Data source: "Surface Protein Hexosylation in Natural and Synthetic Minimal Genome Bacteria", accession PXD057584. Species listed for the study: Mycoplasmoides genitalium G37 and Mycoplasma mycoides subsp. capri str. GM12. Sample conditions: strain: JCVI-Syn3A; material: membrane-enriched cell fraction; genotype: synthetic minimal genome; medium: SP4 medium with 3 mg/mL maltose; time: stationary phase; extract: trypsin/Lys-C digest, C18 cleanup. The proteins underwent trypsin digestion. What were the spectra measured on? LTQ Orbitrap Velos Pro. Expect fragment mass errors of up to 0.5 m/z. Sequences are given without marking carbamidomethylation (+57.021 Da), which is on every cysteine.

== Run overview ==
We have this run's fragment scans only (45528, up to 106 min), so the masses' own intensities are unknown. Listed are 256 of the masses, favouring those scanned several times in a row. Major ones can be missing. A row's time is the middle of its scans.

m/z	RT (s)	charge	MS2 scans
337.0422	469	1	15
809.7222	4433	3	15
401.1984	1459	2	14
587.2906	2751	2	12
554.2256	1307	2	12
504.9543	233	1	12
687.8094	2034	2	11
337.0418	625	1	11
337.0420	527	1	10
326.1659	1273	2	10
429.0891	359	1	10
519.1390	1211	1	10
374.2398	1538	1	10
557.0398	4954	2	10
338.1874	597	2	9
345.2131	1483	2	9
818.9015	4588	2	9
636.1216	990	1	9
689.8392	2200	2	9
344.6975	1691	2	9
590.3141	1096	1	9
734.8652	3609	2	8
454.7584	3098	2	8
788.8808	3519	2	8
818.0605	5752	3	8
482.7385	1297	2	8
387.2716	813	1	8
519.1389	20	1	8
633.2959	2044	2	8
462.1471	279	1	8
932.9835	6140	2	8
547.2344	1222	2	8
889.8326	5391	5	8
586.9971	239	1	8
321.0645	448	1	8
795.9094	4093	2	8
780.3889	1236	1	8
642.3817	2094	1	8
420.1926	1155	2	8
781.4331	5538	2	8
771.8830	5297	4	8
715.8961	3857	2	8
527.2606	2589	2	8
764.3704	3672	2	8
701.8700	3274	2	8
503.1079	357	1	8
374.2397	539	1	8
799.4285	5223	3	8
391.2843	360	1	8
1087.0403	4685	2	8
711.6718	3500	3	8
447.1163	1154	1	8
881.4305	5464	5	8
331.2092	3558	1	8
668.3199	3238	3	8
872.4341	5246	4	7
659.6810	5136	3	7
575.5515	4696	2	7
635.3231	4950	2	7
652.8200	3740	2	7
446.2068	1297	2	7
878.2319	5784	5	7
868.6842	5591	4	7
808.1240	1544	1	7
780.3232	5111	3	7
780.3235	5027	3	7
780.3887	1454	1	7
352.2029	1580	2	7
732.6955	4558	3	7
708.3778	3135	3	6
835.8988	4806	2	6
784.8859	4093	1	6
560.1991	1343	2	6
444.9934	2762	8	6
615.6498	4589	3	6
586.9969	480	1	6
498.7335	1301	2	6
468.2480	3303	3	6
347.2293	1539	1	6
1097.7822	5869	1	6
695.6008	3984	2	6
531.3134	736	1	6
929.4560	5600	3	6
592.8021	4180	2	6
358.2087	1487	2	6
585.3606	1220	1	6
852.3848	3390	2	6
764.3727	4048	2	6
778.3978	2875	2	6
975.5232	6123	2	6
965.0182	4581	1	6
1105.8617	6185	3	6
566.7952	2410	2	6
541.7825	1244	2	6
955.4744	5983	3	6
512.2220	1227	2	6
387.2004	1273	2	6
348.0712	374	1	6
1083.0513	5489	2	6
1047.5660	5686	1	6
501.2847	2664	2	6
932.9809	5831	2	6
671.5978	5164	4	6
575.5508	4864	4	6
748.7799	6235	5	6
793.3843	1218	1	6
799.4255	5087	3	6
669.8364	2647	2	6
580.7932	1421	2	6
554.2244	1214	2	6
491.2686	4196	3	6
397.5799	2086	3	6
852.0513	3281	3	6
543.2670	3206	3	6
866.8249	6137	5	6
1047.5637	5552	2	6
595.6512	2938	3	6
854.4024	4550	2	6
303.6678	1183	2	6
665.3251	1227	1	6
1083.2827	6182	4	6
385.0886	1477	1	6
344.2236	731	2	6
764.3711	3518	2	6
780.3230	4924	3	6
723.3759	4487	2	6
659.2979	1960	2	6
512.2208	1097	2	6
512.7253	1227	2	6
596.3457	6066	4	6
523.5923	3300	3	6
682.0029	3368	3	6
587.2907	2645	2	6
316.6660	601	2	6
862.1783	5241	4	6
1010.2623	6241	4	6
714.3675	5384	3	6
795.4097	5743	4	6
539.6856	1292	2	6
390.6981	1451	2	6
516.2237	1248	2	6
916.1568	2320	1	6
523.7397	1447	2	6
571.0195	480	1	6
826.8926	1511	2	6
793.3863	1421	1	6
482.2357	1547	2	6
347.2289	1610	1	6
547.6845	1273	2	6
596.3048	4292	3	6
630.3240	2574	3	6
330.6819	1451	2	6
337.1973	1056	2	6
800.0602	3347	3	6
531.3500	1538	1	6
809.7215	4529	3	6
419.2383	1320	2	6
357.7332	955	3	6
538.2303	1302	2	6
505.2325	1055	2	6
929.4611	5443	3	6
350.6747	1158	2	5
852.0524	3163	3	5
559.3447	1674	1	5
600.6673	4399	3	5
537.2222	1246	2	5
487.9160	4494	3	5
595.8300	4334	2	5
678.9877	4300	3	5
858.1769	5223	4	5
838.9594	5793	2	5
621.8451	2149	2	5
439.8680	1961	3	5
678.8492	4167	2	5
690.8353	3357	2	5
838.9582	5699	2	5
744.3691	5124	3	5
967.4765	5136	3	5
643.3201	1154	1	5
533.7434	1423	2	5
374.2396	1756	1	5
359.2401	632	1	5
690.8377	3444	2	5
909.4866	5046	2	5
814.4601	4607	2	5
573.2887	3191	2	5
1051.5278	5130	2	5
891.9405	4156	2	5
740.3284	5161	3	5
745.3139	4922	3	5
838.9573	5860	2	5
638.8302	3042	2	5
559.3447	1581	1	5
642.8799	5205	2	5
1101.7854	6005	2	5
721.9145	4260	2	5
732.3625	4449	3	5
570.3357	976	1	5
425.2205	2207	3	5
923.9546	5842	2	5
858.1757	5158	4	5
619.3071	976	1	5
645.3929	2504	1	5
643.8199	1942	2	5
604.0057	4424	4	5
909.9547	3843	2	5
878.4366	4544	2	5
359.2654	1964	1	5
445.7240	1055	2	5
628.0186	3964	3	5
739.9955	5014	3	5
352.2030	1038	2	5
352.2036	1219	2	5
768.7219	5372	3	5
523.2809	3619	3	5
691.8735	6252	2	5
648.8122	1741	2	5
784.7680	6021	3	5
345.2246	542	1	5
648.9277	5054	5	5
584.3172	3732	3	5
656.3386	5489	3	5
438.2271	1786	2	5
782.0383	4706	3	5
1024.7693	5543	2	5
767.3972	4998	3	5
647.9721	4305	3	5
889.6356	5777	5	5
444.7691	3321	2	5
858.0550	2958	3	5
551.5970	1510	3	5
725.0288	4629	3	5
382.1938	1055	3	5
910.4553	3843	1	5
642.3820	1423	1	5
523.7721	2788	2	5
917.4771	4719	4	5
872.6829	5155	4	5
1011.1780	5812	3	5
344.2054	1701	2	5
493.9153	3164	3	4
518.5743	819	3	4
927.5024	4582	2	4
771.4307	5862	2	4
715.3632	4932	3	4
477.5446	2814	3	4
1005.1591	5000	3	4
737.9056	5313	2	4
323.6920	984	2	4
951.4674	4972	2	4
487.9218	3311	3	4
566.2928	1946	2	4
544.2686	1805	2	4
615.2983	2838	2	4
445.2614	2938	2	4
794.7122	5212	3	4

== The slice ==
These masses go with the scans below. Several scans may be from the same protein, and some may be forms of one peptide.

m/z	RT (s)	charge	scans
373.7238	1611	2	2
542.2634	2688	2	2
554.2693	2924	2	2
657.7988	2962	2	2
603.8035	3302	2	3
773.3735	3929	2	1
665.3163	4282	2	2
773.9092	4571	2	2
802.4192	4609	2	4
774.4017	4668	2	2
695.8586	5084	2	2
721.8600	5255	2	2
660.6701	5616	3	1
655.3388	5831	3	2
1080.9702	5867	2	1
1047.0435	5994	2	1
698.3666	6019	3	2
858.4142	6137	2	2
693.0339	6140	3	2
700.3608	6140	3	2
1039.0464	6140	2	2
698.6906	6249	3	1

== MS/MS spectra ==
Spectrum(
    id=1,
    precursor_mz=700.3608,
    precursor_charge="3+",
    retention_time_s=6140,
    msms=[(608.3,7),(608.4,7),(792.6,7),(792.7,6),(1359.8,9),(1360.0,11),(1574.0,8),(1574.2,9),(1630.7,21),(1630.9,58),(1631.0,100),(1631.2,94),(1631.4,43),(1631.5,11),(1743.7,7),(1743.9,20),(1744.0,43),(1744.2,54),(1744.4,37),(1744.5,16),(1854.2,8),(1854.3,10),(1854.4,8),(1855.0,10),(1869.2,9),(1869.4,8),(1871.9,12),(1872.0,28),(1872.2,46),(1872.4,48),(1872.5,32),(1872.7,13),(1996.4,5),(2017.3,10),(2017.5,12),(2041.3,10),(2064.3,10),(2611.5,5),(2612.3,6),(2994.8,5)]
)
Top candidate: LNQIGTLSETVEAITMTQK with a sodium ion in place of a proton (+21.982 Da); the site is not settled
Posterior probability: 35%
Protein: Enolase (eno, Q6MTZ2, Mycoplasma mycoides), if the peptide is right
Interpreted peaks: {"y5": 608.3, "y7": 792.6, "y12": 1360.0, "y14": 1574.2, "y15": 1631.0, "y16": 1744.2, "y17-18": 1854.3, "y17": 1872.4}

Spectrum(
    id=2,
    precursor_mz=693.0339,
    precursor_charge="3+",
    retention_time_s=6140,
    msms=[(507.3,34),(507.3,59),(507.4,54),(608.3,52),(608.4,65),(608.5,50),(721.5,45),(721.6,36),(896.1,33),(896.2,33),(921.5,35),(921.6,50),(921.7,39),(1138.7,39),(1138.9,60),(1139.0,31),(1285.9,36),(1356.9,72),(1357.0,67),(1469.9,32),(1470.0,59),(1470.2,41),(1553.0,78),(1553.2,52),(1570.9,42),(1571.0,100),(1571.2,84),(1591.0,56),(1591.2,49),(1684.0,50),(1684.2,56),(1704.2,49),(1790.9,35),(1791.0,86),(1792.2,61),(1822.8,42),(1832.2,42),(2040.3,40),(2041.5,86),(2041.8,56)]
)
Top candidate: LNQIGTLSETVEAITMTQK
Posterior probability: 90%
Protein: Enolase (eno, Q6MTZ2, Mycoplasma mycoides)
Interpreted peaks: {"y4": 507.3, "y5": 608.4, "y6": 721.5, "y8": 921.6, "b12": 1285.9, "b13": 1356.9, "b14": 1470.0, "b15": 1571.0}

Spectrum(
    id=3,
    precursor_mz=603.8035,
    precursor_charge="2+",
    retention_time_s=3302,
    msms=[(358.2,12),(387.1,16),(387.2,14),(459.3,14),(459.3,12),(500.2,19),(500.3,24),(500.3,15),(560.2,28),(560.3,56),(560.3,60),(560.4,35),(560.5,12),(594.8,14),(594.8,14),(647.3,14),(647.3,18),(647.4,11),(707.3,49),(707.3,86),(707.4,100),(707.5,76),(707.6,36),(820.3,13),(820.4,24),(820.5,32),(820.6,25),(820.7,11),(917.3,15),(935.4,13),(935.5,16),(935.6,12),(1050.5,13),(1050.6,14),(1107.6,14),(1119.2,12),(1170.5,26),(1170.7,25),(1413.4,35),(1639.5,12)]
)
Top candidate: VGDDLFTTNPK
Posterior probability: 99%
Protein: Enolase (eno, Q6MTZ2, Mycoplasma mycoides)
Interpreted peaks: {"y3": 358.2, "b4": 387.1, "y4": 459.3, "b5": 500.3, "y5": 560.3, "precursor-18^2": 594.8, "b6": 647.3, "y6": 707.4, "y7": 820.5, "y8": 935.5, "y9": 1050.6, "y10": 1107.6}

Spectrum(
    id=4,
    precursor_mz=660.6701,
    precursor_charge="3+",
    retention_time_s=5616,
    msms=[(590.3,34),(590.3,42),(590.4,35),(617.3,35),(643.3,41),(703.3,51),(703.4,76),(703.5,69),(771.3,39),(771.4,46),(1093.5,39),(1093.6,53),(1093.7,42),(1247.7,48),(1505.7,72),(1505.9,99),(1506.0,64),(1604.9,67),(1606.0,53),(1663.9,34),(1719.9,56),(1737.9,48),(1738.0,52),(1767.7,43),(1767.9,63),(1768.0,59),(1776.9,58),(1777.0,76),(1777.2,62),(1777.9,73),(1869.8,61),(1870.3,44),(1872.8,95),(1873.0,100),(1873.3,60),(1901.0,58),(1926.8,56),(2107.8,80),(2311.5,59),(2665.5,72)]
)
Top candidate: none found

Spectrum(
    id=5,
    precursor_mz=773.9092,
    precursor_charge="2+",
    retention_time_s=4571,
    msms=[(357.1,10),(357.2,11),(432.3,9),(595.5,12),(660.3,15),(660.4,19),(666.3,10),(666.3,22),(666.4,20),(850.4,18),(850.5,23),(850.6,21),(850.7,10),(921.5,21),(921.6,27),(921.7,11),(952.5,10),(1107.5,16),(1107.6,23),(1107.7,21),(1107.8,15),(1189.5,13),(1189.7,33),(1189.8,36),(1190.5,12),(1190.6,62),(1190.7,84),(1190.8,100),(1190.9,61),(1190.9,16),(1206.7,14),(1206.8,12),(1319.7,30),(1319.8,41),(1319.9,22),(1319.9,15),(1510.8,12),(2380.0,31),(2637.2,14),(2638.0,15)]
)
Top candidate: VQIVGDDLFTTNPK
Posterior probability: 90%
Protein: Enolase (eno, Q6MTZ2, Mycoplasma mycoides)
Interpreted peaks: {"b6-17": 595.5, "y12^2": 660.4, "y10": 1107.6, "b11": 1189.8, "y11": 1206.7, "y12": 1319.8}

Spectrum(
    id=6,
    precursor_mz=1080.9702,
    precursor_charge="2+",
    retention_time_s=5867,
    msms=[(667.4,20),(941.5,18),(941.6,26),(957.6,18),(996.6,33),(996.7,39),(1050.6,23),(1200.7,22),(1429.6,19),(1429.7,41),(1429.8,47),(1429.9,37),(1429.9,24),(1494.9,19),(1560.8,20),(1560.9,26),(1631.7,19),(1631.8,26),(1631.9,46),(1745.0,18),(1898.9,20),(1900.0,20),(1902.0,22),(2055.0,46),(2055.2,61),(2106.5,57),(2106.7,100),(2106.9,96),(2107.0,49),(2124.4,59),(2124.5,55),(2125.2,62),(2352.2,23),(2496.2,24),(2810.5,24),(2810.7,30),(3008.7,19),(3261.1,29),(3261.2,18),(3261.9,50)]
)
Top candidate: DGIMIAMDCASSELYLEDK
Posterior probability: 80%
Protein: Enolase (eno, Q6MTZ2, Mycoplasma mycoides), if the peptide is right
Interpreted peaks: {"y5": 667.4, "y8": 996.7, "a10": 1050.6, "y12": 1429.8, "b14": 1494.9, "y13": 1560.9, "y14": 1631.9, "y15": 1745.0}

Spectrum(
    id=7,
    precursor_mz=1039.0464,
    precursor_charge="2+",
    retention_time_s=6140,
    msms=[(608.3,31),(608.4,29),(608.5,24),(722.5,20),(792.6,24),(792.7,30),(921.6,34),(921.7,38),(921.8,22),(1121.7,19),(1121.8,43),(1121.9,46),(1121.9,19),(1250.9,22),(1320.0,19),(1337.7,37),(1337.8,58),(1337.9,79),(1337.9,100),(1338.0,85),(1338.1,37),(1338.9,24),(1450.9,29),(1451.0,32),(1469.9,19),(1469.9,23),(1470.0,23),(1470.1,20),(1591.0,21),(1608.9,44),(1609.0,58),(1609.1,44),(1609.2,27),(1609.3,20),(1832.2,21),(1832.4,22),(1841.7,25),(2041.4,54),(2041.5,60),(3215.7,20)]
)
The same neutral mass as scan 2, at another charge and at about the same time. The peaks in common include scan 2's b14, y5 and y8.
Top candidate: LNQIGTLSETVEAITMTQK
Posterior probability: 90%
Protein: Enolase (eno, Q6MTZ2, Mycoplasma mycoides)
Interpreted peaks: {"y5": 608.3, "b7-18": 722.5, "y7": 792.7, "y8": 921.7, "y10": 1121.9, "y11": 1250.9, "y12-18": 1320.0, "y12": 1337.9, "y13": 1451.0, "b14": 1470.0, "y15-18": 1591.0, "y15": 1609.0, "y17-18": 1832.2}

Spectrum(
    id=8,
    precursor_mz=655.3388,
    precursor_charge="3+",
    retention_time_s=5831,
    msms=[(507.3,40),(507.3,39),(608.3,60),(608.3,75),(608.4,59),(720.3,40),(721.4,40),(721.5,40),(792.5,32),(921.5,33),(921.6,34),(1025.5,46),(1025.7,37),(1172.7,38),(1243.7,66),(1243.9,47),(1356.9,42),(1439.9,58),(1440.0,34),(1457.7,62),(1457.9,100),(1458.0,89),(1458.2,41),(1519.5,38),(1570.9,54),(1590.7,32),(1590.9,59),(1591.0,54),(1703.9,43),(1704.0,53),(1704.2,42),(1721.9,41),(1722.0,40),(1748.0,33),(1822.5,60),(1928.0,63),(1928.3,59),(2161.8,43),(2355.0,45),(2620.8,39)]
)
Relative to scan 7, this peptide measures about 113.08 Da lighter. Shared peaks include scan 7's y5, y7 and y8. Moved by the same mass: scan 7's b14 to 1356.9 (b13 here).
Top candidate: NQIGTLSETVEAITMTQK
Posterior probability: 90%
Protein: Enolase (eno, Q6MTZ2, Mycoplasma mycoides)
Interpreted peaks: {"y4": 507.3, "y5": 608.3, "y6": 721.5, "y7": 792.5, "y8": 921.6, "b11": 1172.7, "b12": 1243.7, "b13": 1356.9, "b14": 1457.9, "y16": 1721.9}

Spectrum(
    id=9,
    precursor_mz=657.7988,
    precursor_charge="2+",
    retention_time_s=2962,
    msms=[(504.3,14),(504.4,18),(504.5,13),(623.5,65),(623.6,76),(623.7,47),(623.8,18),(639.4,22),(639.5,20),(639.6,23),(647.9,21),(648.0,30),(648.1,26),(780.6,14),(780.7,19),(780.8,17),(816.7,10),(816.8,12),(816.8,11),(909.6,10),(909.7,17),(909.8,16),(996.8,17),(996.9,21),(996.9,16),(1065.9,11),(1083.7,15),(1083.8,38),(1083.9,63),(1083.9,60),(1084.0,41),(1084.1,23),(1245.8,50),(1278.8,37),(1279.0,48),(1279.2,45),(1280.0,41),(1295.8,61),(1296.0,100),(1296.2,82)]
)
Top candidate: CASSELYLEDK
Posterior probability: 80%
Protein: Enolase (eno, Q6MTZ2, Mycoplasma mycoides), if the peptide is right
Interpreted peaks: {"y4": 504.4, "y6": 780.7, "y7": 909.7, "y8": 996.9, "y9": 1083.9}

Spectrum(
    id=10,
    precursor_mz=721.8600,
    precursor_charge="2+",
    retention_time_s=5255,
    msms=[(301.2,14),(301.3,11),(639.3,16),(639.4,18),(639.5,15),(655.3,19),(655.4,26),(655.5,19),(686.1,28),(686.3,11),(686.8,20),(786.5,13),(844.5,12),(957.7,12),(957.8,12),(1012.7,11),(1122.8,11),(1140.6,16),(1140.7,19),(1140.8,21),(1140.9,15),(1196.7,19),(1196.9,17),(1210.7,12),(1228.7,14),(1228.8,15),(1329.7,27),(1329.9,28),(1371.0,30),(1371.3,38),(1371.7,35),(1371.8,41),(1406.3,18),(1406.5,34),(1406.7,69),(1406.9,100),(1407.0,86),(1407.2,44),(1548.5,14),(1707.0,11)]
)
Top candidate: LTTDEMISYLEK
Posterior probability: 55%
Protein: Enolase (eno, Q6MTZ2, Mycoplasma mycoides), if the peptide is right
Interpreted peaks: {"y5": 639.4, "b7-18": 786.5, "y8": 1012.7, "y10-18": 1210.7, "y10": 1228.8, "y11": 1329.9}

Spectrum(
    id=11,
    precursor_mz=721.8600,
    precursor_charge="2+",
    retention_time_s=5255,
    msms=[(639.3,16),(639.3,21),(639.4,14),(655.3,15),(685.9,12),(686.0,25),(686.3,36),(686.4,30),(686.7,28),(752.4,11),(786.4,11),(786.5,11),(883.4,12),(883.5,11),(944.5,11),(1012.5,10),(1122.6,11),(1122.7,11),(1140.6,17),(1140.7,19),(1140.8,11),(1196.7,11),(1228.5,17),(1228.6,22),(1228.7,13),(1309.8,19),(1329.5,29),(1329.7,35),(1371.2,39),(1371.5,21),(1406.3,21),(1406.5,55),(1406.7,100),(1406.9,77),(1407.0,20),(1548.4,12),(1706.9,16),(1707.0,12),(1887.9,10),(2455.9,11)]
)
Top candidate: LTTDEMISYLEK
Posterior probability: 90%
Protein: Enolase (eno, Q6MTZ2, Mycoplasma mycoides)
Interpreted peaks: {"y5": 639.3, "y6": 752.4, "b7-18": 786.5, "y7": 883.4, "y8": 1012.5, "y10": 1228.6, "y11": 1329.7}

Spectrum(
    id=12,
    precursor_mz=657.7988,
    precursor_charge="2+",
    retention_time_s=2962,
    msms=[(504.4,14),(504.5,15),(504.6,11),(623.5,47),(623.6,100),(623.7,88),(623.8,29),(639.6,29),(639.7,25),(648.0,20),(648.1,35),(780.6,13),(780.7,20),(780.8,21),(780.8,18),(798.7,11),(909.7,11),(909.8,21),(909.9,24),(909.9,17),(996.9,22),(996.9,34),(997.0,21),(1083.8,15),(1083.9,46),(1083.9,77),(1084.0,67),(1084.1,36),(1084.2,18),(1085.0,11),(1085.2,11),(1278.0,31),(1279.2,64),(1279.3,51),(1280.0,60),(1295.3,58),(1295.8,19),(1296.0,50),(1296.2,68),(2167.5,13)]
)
Top candidate: CASSELYLEDK
Posterior probability: 85%
Protein: Enolase (eno, Q6MTZ2, Mycoplasma mycoides)
Interpreted peaks: {"y4": 504.5, "y6": 780.8, "y7": 909.9, "y8": 996.9, "y9": 1083.9}

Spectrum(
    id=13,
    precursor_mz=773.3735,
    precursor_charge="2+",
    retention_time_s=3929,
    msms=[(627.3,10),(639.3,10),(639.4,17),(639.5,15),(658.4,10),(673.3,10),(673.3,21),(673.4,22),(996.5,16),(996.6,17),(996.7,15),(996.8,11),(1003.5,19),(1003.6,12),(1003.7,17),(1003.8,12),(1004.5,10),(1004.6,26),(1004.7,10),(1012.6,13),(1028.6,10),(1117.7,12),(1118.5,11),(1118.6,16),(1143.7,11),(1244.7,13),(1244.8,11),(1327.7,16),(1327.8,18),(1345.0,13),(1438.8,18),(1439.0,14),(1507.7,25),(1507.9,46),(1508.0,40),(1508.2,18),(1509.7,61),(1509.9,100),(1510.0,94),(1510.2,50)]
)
Top candidate: SLTTDEM(ox)ISYLEK
Posterior probability: 70%
Protein: Enolase (eno, Q6MTZ2, Mycoplasma mycoides), if the peptide is right
Interpreted peaks: {"y5": 639.4, "y11^2": 673.4, "y8": 1028.6, "y9": 1143.7, "y10": 1244.7, "y11-18": 1327.7}

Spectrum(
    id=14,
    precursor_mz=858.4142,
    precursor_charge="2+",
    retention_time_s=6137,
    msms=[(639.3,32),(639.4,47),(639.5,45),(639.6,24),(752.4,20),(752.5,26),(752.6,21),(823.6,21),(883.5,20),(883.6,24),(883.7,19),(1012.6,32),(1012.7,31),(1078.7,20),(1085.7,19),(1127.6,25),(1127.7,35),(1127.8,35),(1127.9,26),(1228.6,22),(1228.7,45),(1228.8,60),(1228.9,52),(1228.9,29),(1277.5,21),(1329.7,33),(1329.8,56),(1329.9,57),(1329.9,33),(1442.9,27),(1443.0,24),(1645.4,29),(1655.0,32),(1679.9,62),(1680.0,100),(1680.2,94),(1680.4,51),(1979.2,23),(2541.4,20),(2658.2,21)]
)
Relative to scan 11, this peptide measures about 273.11 Da heavier. Shared peaks include that scan's y5, y6, y7, y8, y10 and y11.
Top candidate: WSLTTDEMISYLEK
Posterior probability: 90%
Protein: Enolase (eno, Q6MTZ2, Mycoplasma mycoides)
Interpreted peaks: {"y5": 639.4, "y6": 752.5, "y7": 883.6, "y8": 1012.6, "y9": 1127.7, "y10": 1228.8, "y11": 1329.9, "y12": 1442.9}

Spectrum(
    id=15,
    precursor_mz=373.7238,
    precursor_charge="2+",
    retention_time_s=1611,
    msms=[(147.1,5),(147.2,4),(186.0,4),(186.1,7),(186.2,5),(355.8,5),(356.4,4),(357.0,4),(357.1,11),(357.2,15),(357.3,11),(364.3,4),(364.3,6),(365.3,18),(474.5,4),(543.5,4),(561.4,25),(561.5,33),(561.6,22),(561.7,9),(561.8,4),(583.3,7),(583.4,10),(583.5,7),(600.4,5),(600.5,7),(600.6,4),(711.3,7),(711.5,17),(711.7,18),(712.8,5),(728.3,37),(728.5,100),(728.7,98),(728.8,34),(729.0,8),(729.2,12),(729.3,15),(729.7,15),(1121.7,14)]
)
Top candidate: ANSTLIK
Posterior probability: 40%
Protein: Enolase (eno, Q6MTZ2, Mycoplasma mycoides), if the peptide is right
Interpreted peaks: {"y1": 147.1, "b2": 186.1, "b4-17": 357.2, "y4": 474.5, "y5-18": 543.5, "y5": 561.5, "b6-17": 583.4, "b6": 600.5}

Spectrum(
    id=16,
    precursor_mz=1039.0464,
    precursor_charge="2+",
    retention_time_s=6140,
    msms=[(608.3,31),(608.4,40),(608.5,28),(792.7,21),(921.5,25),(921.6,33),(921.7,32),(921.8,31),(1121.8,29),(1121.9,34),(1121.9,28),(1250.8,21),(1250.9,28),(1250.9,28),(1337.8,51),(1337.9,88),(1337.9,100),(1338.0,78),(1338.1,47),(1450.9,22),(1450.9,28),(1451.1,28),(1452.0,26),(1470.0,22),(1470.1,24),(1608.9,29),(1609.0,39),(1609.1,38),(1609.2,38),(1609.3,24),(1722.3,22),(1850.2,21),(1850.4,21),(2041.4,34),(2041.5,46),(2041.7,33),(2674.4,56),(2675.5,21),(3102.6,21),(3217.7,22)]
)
Same precursor as scan 7 and at about the same time. The peaks in common include scan 7's y5, y7, y8, y10, y11, y12, y13 and y15.
Top candidate: LNQIGTLSETVEAITMTQK
Posterior probability: 99%
Protein: Enolase (eno, Q6MTZ2, Mycoplasma mycoides)
Interpreted peaks: {"y5": 608.4, "y7": 792.7, "y8": 921.6, "y10": 1121.9, "y11": 1250.9, "y12": 1337.9, "y13": 1451.1, "b14": 1470.1, "y15": 1609.0, "y16": 1722.3, "y17": 1850.4}

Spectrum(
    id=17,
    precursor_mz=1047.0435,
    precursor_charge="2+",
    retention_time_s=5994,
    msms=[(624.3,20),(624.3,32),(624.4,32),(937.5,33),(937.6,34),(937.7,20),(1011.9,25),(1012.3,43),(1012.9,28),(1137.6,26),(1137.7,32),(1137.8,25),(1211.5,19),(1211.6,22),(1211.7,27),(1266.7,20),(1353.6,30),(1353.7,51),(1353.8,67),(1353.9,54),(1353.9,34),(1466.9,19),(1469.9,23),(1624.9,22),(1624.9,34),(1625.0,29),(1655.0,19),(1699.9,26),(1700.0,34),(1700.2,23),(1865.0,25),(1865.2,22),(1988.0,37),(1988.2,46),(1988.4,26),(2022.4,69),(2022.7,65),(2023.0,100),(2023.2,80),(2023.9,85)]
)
Relative to scan 2, the neutral mass is about 15.99 Da heavier. Recurring here: scan 2's b14. Shifted by that mass: scan 2's y5 to 624.3, y8 to 937.6.
Top candidate: LNQIGTLSETVEAITM(ox)TQK
Posterior probability: 90%
Protein: Enolase (eno, Q6MTZ2, Mycoplasma mycoides)
Interpreted peaks: {"y5": 624.3, "y8": 937.6, "y10": 1137.7, "y11": 1266.7, "y12": 1353.8, "y13": 1466.9, "b14": 1469.9, "y15": 1624.9, "b16-18": 1700.0}

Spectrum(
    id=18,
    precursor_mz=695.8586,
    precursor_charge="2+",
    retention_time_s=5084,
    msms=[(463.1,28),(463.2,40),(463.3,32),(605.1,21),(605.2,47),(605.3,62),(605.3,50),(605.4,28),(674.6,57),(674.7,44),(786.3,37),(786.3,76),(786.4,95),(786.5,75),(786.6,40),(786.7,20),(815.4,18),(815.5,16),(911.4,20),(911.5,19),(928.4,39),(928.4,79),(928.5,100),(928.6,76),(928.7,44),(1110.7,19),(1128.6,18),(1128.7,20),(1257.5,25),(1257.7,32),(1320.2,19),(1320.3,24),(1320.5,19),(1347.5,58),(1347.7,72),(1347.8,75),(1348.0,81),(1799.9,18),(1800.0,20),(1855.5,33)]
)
Top candidate: LVDNYPIISIED
Posterior probability: 90%
Protein: Enolase (eno, Q6MTZ2, Mycoplasma mycoides)
Interpreted peaks: {"y4": 463.2, "b5": 605.3, "y7": 786.4, "b7": 815.4, "b8-17": 911.4, "b8": 928.5, "b10-18": 1110.7, "b10": 1128.7, "b11": 1257.7}

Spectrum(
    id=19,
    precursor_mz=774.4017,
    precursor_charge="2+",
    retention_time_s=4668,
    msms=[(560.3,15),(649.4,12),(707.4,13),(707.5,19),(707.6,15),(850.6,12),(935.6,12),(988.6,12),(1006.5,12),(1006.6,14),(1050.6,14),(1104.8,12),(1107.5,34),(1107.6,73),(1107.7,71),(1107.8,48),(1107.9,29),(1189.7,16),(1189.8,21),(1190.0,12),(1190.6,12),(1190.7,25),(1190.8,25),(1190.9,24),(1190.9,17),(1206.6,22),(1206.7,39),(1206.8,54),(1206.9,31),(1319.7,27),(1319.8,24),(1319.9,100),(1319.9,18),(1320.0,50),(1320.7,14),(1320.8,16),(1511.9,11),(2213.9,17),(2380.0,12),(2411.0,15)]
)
Relative to scan 5, the neutral mass is about 0.98 Da heavier. The peaks in common include that scan's y10, y11 and y12.
Top candidate: VQ(deam)IVGDDLFTTNPK
Posterior probability: 85%
Protein: Enolase (eno, Q6MTZ2, Mycoplasma mycoides)
Interpreted peaks: {"y5": 560.3, "y6": 707.5, "y8": 935.6, "b9": 988.6, "y9": 1050.6, "y10": 1107.6, "y11-17": 1189.8, "b11": 1190.7, "y11": 1206.8, "y12": 1319.9}

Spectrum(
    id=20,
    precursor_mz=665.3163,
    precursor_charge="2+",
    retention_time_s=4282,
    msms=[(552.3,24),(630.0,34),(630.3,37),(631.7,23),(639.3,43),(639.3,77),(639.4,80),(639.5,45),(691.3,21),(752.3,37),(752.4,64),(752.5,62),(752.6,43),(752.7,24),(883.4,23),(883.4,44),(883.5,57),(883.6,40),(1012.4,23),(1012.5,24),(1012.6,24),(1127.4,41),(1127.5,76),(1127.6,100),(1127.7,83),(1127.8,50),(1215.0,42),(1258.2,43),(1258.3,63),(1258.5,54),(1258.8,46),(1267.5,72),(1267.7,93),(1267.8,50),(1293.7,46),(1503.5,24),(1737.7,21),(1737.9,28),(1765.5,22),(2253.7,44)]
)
Compared with scan 11, this peptide measures about 113.09 Da lighter. The peaks in common include scan 11's y5, y6, y7 and y8.
Top candidate: TTDEMISYLEK
Posterior probability: 90%
Protein: Enolase (eno, Q6MTZ2, Mycoplasma mycoides)
Interpreted peaks: {"y4": 552.3, "y5": 639.4, "b6": 691.3, "y6": 752.4, "y7": 883.5, "y8": 1012.5, "y9": 1127.6}

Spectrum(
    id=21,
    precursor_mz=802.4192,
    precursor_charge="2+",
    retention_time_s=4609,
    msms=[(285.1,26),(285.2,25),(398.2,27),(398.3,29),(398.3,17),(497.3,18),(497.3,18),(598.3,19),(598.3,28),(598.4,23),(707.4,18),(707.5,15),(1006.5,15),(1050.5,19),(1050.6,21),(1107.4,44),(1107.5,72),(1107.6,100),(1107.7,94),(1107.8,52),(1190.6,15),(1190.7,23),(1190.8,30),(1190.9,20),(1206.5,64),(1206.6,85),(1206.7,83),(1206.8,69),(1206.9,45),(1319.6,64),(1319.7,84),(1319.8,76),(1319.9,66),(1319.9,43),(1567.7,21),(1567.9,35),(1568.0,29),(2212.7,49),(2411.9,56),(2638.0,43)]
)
Top candidate: no peptide assigned

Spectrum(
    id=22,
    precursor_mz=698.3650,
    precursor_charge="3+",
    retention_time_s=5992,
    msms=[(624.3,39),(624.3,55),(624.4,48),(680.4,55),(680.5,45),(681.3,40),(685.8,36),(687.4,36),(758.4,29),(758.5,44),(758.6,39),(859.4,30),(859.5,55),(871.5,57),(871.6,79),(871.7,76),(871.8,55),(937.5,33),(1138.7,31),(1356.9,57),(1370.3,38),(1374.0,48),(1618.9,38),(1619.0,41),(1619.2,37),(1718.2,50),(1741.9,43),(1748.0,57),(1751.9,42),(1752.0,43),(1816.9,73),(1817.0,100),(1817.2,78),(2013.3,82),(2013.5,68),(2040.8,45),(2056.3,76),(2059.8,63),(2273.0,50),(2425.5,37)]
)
Relative to scan 2, the neutral mass is about 15.99 Da heavier. Shared peaks include scan 2's b13. Moved by the same mass: that scan's y5 to 624.3, y8 to 937.5.
Top candidate: LNQIGTLSETVEAITM(ox)TQK
Posterior probability: 60%
Protein: Enolase (eno, Q6MTZ2, Mycoplasma mycoides), if the peptide is right
Interpreted peaks: {"y5": 624.3, "b16^2": 859.5, "y8": 937.5, "b13": 1356.9}

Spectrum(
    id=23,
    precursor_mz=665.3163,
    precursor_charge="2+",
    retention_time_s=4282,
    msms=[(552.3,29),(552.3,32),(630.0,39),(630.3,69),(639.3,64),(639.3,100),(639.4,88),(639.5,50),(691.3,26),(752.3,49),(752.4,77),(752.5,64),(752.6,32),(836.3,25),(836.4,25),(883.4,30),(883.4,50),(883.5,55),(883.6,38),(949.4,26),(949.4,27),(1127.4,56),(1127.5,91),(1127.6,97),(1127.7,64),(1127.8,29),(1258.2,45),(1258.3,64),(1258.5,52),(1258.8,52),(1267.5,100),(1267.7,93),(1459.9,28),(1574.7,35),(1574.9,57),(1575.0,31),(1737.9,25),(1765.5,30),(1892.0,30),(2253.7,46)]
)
The same precursor as scan 20 and at about the same time. The peaks in common include scan 20's b6, y4, y5, y6, y7 and y9.
Top candidate: TTDEMISYLEK
Posterior probability: 90%
Protein: Enolase (eno, Q6MTZ2, Mycoplasma mycoides)
Interpreted peaks: {"y4": 552.3, "y5": 639.3, "b6": 691.3, "y6": 752.4, "y7": 883.5, "y9": 1127.6}

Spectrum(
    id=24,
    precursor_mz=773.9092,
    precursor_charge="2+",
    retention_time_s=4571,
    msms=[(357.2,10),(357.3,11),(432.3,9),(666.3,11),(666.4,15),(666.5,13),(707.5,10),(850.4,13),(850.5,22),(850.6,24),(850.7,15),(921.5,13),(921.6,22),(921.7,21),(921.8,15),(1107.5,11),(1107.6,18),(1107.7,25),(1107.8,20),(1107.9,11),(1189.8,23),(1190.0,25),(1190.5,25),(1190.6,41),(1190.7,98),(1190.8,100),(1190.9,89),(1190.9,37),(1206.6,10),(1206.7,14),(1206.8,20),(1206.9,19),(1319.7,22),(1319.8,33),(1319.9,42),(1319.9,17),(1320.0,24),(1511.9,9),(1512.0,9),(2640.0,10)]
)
The same precursor as scan 5 and at about the same time. Shared peaks include scan 5's b11, y10, y11 and y12.
Top candidate: VQIVGDDLFTTNPK
Posterior probability: 90%
Protein: Enolase (eno, Q6MTZ2, Mycoplasma mycoides)
Interpreted peaks: {"y6": 707.5, "y10": 1107.7, "b11": 1190.0, "y11": 1206.8, "y12": 1319.9}

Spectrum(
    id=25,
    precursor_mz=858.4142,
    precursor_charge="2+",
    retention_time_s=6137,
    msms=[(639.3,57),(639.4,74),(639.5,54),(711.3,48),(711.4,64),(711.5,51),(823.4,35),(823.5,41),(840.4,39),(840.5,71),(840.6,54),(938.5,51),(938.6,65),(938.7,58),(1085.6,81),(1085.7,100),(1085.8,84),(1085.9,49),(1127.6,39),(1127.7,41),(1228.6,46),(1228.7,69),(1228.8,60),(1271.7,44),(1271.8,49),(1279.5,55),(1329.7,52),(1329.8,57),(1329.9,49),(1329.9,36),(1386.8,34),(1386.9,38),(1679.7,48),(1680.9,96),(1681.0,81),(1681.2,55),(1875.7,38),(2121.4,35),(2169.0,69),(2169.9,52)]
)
Same precursor as scan 14 and at about the same time. Shared peaks include scan 14's y5, y9, y10 and y11.
Top candidate: WSLTTDEMISYLEK
Posterior probability: 80%
Protein: Enolase (eno, Q6MTZ2, Mycoplasma mycoides), if the peptide is right
Interpreted peaks: {"y5": 639.4, "y9": 1127.7, "y10": 1228.7, "y11": 1329.8}

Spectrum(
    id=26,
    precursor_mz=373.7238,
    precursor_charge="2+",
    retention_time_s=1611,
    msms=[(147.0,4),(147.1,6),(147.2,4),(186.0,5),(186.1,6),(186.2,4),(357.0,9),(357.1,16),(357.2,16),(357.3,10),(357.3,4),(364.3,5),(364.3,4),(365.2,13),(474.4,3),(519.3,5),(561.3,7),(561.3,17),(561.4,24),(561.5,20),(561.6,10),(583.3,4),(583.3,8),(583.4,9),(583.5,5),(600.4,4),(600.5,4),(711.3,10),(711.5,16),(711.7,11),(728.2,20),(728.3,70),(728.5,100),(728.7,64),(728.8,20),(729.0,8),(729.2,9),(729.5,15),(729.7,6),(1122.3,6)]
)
Top candidate: ANSTLIK
Posterior probability: 35%
Protein: Enolase (eno, Q6MTZ2, Mycoplasma mycoides), if the peptide is right
Interpreted peaks: {"y1": 147.1, "b2": 186.1, "b4-17": 357.2, "y4": 474.4, "y5": 561.4, "b6-17": 583.4, "b6": 600.4}

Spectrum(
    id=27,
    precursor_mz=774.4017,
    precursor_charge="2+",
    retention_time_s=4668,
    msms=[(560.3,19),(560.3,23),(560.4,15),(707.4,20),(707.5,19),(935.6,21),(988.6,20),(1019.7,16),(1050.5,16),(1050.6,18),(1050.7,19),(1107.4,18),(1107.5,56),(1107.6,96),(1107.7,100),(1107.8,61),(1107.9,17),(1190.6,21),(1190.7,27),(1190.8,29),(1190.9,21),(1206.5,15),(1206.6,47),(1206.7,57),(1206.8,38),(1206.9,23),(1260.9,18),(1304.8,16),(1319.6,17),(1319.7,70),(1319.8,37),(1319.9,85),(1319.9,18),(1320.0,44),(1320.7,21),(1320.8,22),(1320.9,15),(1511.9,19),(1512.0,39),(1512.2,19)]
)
Same precursor as scan 19 and at about the same time. Shared peaks include that scan's b11, y5, y6, y8, y9, y10, y11 and y12.
Top candidate: VQ(deam)IVGDDLFTTNPK
Posterior probability: 90%
Protein: Enolase (eno, Q6MTZ2, Mycoplasma mycoides)
Interpreted peaks: {"y5": 560.3, "y6": 707.4, "y8": 935.6, "b9": 988.6, "y9": 1050.7, "y10": 1107.7, "b11": 1190.8, "y11": 1206.7, "b12": 1304.8, "y12": 1319.9}

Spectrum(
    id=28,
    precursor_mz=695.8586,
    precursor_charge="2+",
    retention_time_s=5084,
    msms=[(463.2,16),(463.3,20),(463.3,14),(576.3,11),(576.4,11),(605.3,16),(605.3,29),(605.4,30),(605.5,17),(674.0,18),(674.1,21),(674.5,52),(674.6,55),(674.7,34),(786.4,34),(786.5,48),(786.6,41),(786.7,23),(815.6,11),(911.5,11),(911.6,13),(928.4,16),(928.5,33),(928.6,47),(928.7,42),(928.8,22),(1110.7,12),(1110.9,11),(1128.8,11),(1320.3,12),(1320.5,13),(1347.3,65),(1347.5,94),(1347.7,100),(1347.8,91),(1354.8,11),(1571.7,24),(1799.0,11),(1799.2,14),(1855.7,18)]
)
Same precursor as scan 18 and at about the same time. Shared peaks include that scan's b5, b7, b8, b10, y4 and y7.
Top candidate: LVDNYPIISIED
Posterior probability: 80%
Protein: Enolase (eno, Q6MTZ2, Mycoplasma mycoides), if the peptide is right
Interpreted peaks: {"y4": 463.3, "y5": 576.3, "b5": 605.4, "y7": 786.5, "b7": 815.6, "b8-17": 911.6, "b8": 928.6, "b10-18": 1110.7, "b10": 1128.8}

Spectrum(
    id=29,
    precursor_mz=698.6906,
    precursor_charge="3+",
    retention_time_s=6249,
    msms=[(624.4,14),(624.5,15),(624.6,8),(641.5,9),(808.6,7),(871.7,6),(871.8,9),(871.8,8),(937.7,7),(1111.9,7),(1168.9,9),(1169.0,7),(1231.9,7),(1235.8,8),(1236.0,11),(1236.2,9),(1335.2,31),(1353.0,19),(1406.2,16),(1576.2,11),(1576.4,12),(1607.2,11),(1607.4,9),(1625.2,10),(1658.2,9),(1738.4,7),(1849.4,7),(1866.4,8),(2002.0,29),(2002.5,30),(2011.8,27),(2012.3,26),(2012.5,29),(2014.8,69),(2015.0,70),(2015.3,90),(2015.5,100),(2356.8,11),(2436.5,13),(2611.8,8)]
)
Top candidate: LN(deam)QIGTLSETVEAITM(ox)TQK
Posterior probability: 15%
Could also be: LNQ(deam)IGTLSETVEAITM(ox)TQK (confidence 10%)
Protein: Enolase (eno, Q6MTZ2, Mycoplasma mycoides), if the peptide is right
Interpreted peaks (top candidate): {"y5": 624.5, "y7": 808.6, "y8": 937.7, "y15": 1625.2, "y17": 1866.4}

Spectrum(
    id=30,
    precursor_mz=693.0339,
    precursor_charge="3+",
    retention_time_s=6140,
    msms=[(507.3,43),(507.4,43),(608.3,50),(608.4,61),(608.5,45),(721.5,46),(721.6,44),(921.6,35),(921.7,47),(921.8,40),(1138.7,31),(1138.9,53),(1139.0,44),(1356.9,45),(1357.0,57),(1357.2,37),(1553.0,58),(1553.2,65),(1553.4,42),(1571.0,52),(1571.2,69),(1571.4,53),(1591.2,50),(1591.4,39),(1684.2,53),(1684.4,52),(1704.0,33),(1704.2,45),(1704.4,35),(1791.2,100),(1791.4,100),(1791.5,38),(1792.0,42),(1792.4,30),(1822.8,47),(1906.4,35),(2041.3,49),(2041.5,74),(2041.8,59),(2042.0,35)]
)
The same precursor as scan 2 and at about the same time. Shared peaks include that scan's b13, b15, y4, y5, y6 and y8.
Top candidate: LNQIGTLSETVEAITMTQK
Posterior probability: 60%
Protein: Enolase (eno, Q6MTZ2, Mycoplasma mycoides), if the peptide is right
Interpreted peaks: {"y4": 507.4, "y5": 608.4, "y6": 721.5, "y8": 921.7, "b13": 1356.9, "b15": 1571.0}

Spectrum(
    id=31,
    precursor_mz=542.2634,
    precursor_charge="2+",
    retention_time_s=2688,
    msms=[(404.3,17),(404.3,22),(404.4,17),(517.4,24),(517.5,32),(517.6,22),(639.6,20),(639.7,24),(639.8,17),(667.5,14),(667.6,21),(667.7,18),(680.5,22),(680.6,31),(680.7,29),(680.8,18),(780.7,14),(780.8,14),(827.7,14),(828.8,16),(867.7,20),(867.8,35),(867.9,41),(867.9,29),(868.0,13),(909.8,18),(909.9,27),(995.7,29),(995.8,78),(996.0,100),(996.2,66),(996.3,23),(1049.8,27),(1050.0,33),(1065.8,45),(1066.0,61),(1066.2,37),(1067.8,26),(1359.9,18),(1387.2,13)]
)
Top candidate: SSELYLEDK
Posterior probability: 70%
Protein: Enolase (eno, Q6MTZ2, Mycoplasma mycoides), if the peptide is right
Interpreted peaks: {"y8": 996.2}

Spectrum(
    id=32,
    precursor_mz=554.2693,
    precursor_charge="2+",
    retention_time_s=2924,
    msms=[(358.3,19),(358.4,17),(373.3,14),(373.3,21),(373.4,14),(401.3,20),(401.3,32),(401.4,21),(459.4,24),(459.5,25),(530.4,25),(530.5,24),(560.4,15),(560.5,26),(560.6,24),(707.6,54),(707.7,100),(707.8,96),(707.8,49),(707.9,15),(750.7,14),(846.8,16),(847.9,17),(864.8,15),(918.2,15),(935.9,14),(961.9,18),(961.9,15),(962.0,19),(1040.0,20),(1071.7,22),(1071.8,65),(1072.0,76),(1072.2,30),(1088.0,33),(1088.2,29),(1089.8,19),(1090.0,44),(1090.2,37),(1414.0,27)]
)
Relative to scan 3, this peptide measures about 99.07 Da lighter. Recurring here: that scan's y3, y4, y5, y6 and y8. Shifted by that mass: that scan's b5 to 401.3 (b4 here).
Top candidate: GDDLFTTNPK
Posterior probability: 99%
Protein: Enolase (eno, Q6MTZ2, Mycoplasma mycoides)
Interpreted peaks: {"y3": 358.3, "a4": 373.3, "b4": 401.3, "y4": 459.5, "b5-18": 530.4, "y5": 560.5, "y6": 707.7, "b7": 750.7, "b8": 864.8, "y8": 935.9, "b9": 961.9}

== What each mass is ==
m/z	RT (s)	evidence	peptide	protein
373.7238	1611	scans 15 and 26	ANSTLIK (only a guess)	eno, if the peptide is right
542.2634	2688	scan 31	SSELYLEDK (uncertain)	eno, if the peptide is right
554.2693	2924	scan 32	GDDLFTTNPK	eno
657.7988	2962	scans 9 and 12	CASSELYLEDK	eno
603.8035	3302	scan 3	VGDDLFTTNPK	eno
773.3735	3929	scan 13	SLTTDEM(ox)ISYLEK (uncertain)	eno, if the peptide is right
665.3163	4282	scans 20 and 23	TTDEMISYLEK	eno
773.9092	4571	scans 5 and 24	VQIVGDDLFTTNPK	eno
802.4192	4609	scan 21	not assigned	-
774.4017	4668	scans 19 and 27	VQ(deam)IVGDDLFTTNPK	eno
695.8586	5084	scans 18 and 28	LVDNYPIISIED	eno
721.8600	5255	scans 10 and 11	LTTDEMISYLEK	eno
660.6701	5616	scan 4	not assigned	-
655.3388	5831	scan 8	NQIGTLSETVEAITMTQK	eno
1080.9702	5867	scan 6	DGIMIAMDCASSELYLEDK (uncertain)	eno, if the peptide is right
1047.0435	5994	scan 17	LNQIGTLSETVEAITM(ox)TQK	eno
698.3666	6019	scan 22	LNQIGTLSETVEAITM(ox)TQK (uncertain)	eno, if the peptide is right
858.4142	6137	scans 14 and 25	WSLTTDEMISYLEK	eno
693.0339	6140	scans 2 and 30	LNQIGTLSETVEAITMTQK	eno
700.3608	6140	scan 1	LNQIGTLSETVEAITMTQK with a sodium ion in place of a proton (+21.982 Da) (unlocalised) (only a guess)	eno, if the peptide is right
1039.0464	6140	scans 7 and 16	LNQIGTLSETVEAITMTQK	eno
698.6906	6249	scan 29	LN(deam)QIGTLSETVEAITM(ox)TQK (only a guess)	eno, if the peptide is right

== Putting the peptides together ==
- Scans 2, 3, 5, 7, 8, 11, 12, 14, 16, 17, 18, 19, 20, 23, 24, 27 and 32: 10 peptides of Enolase (eno, Q6MTZ2, Mycoplasma mycoides). These scans cover residues 259-269, 284-309, 330-343 and 361-379 of its 451 residues. Scans 1, 6, 9, 10, 13, 15, 22, 25, 26, 28, 29, 30 and 31 may belong here too.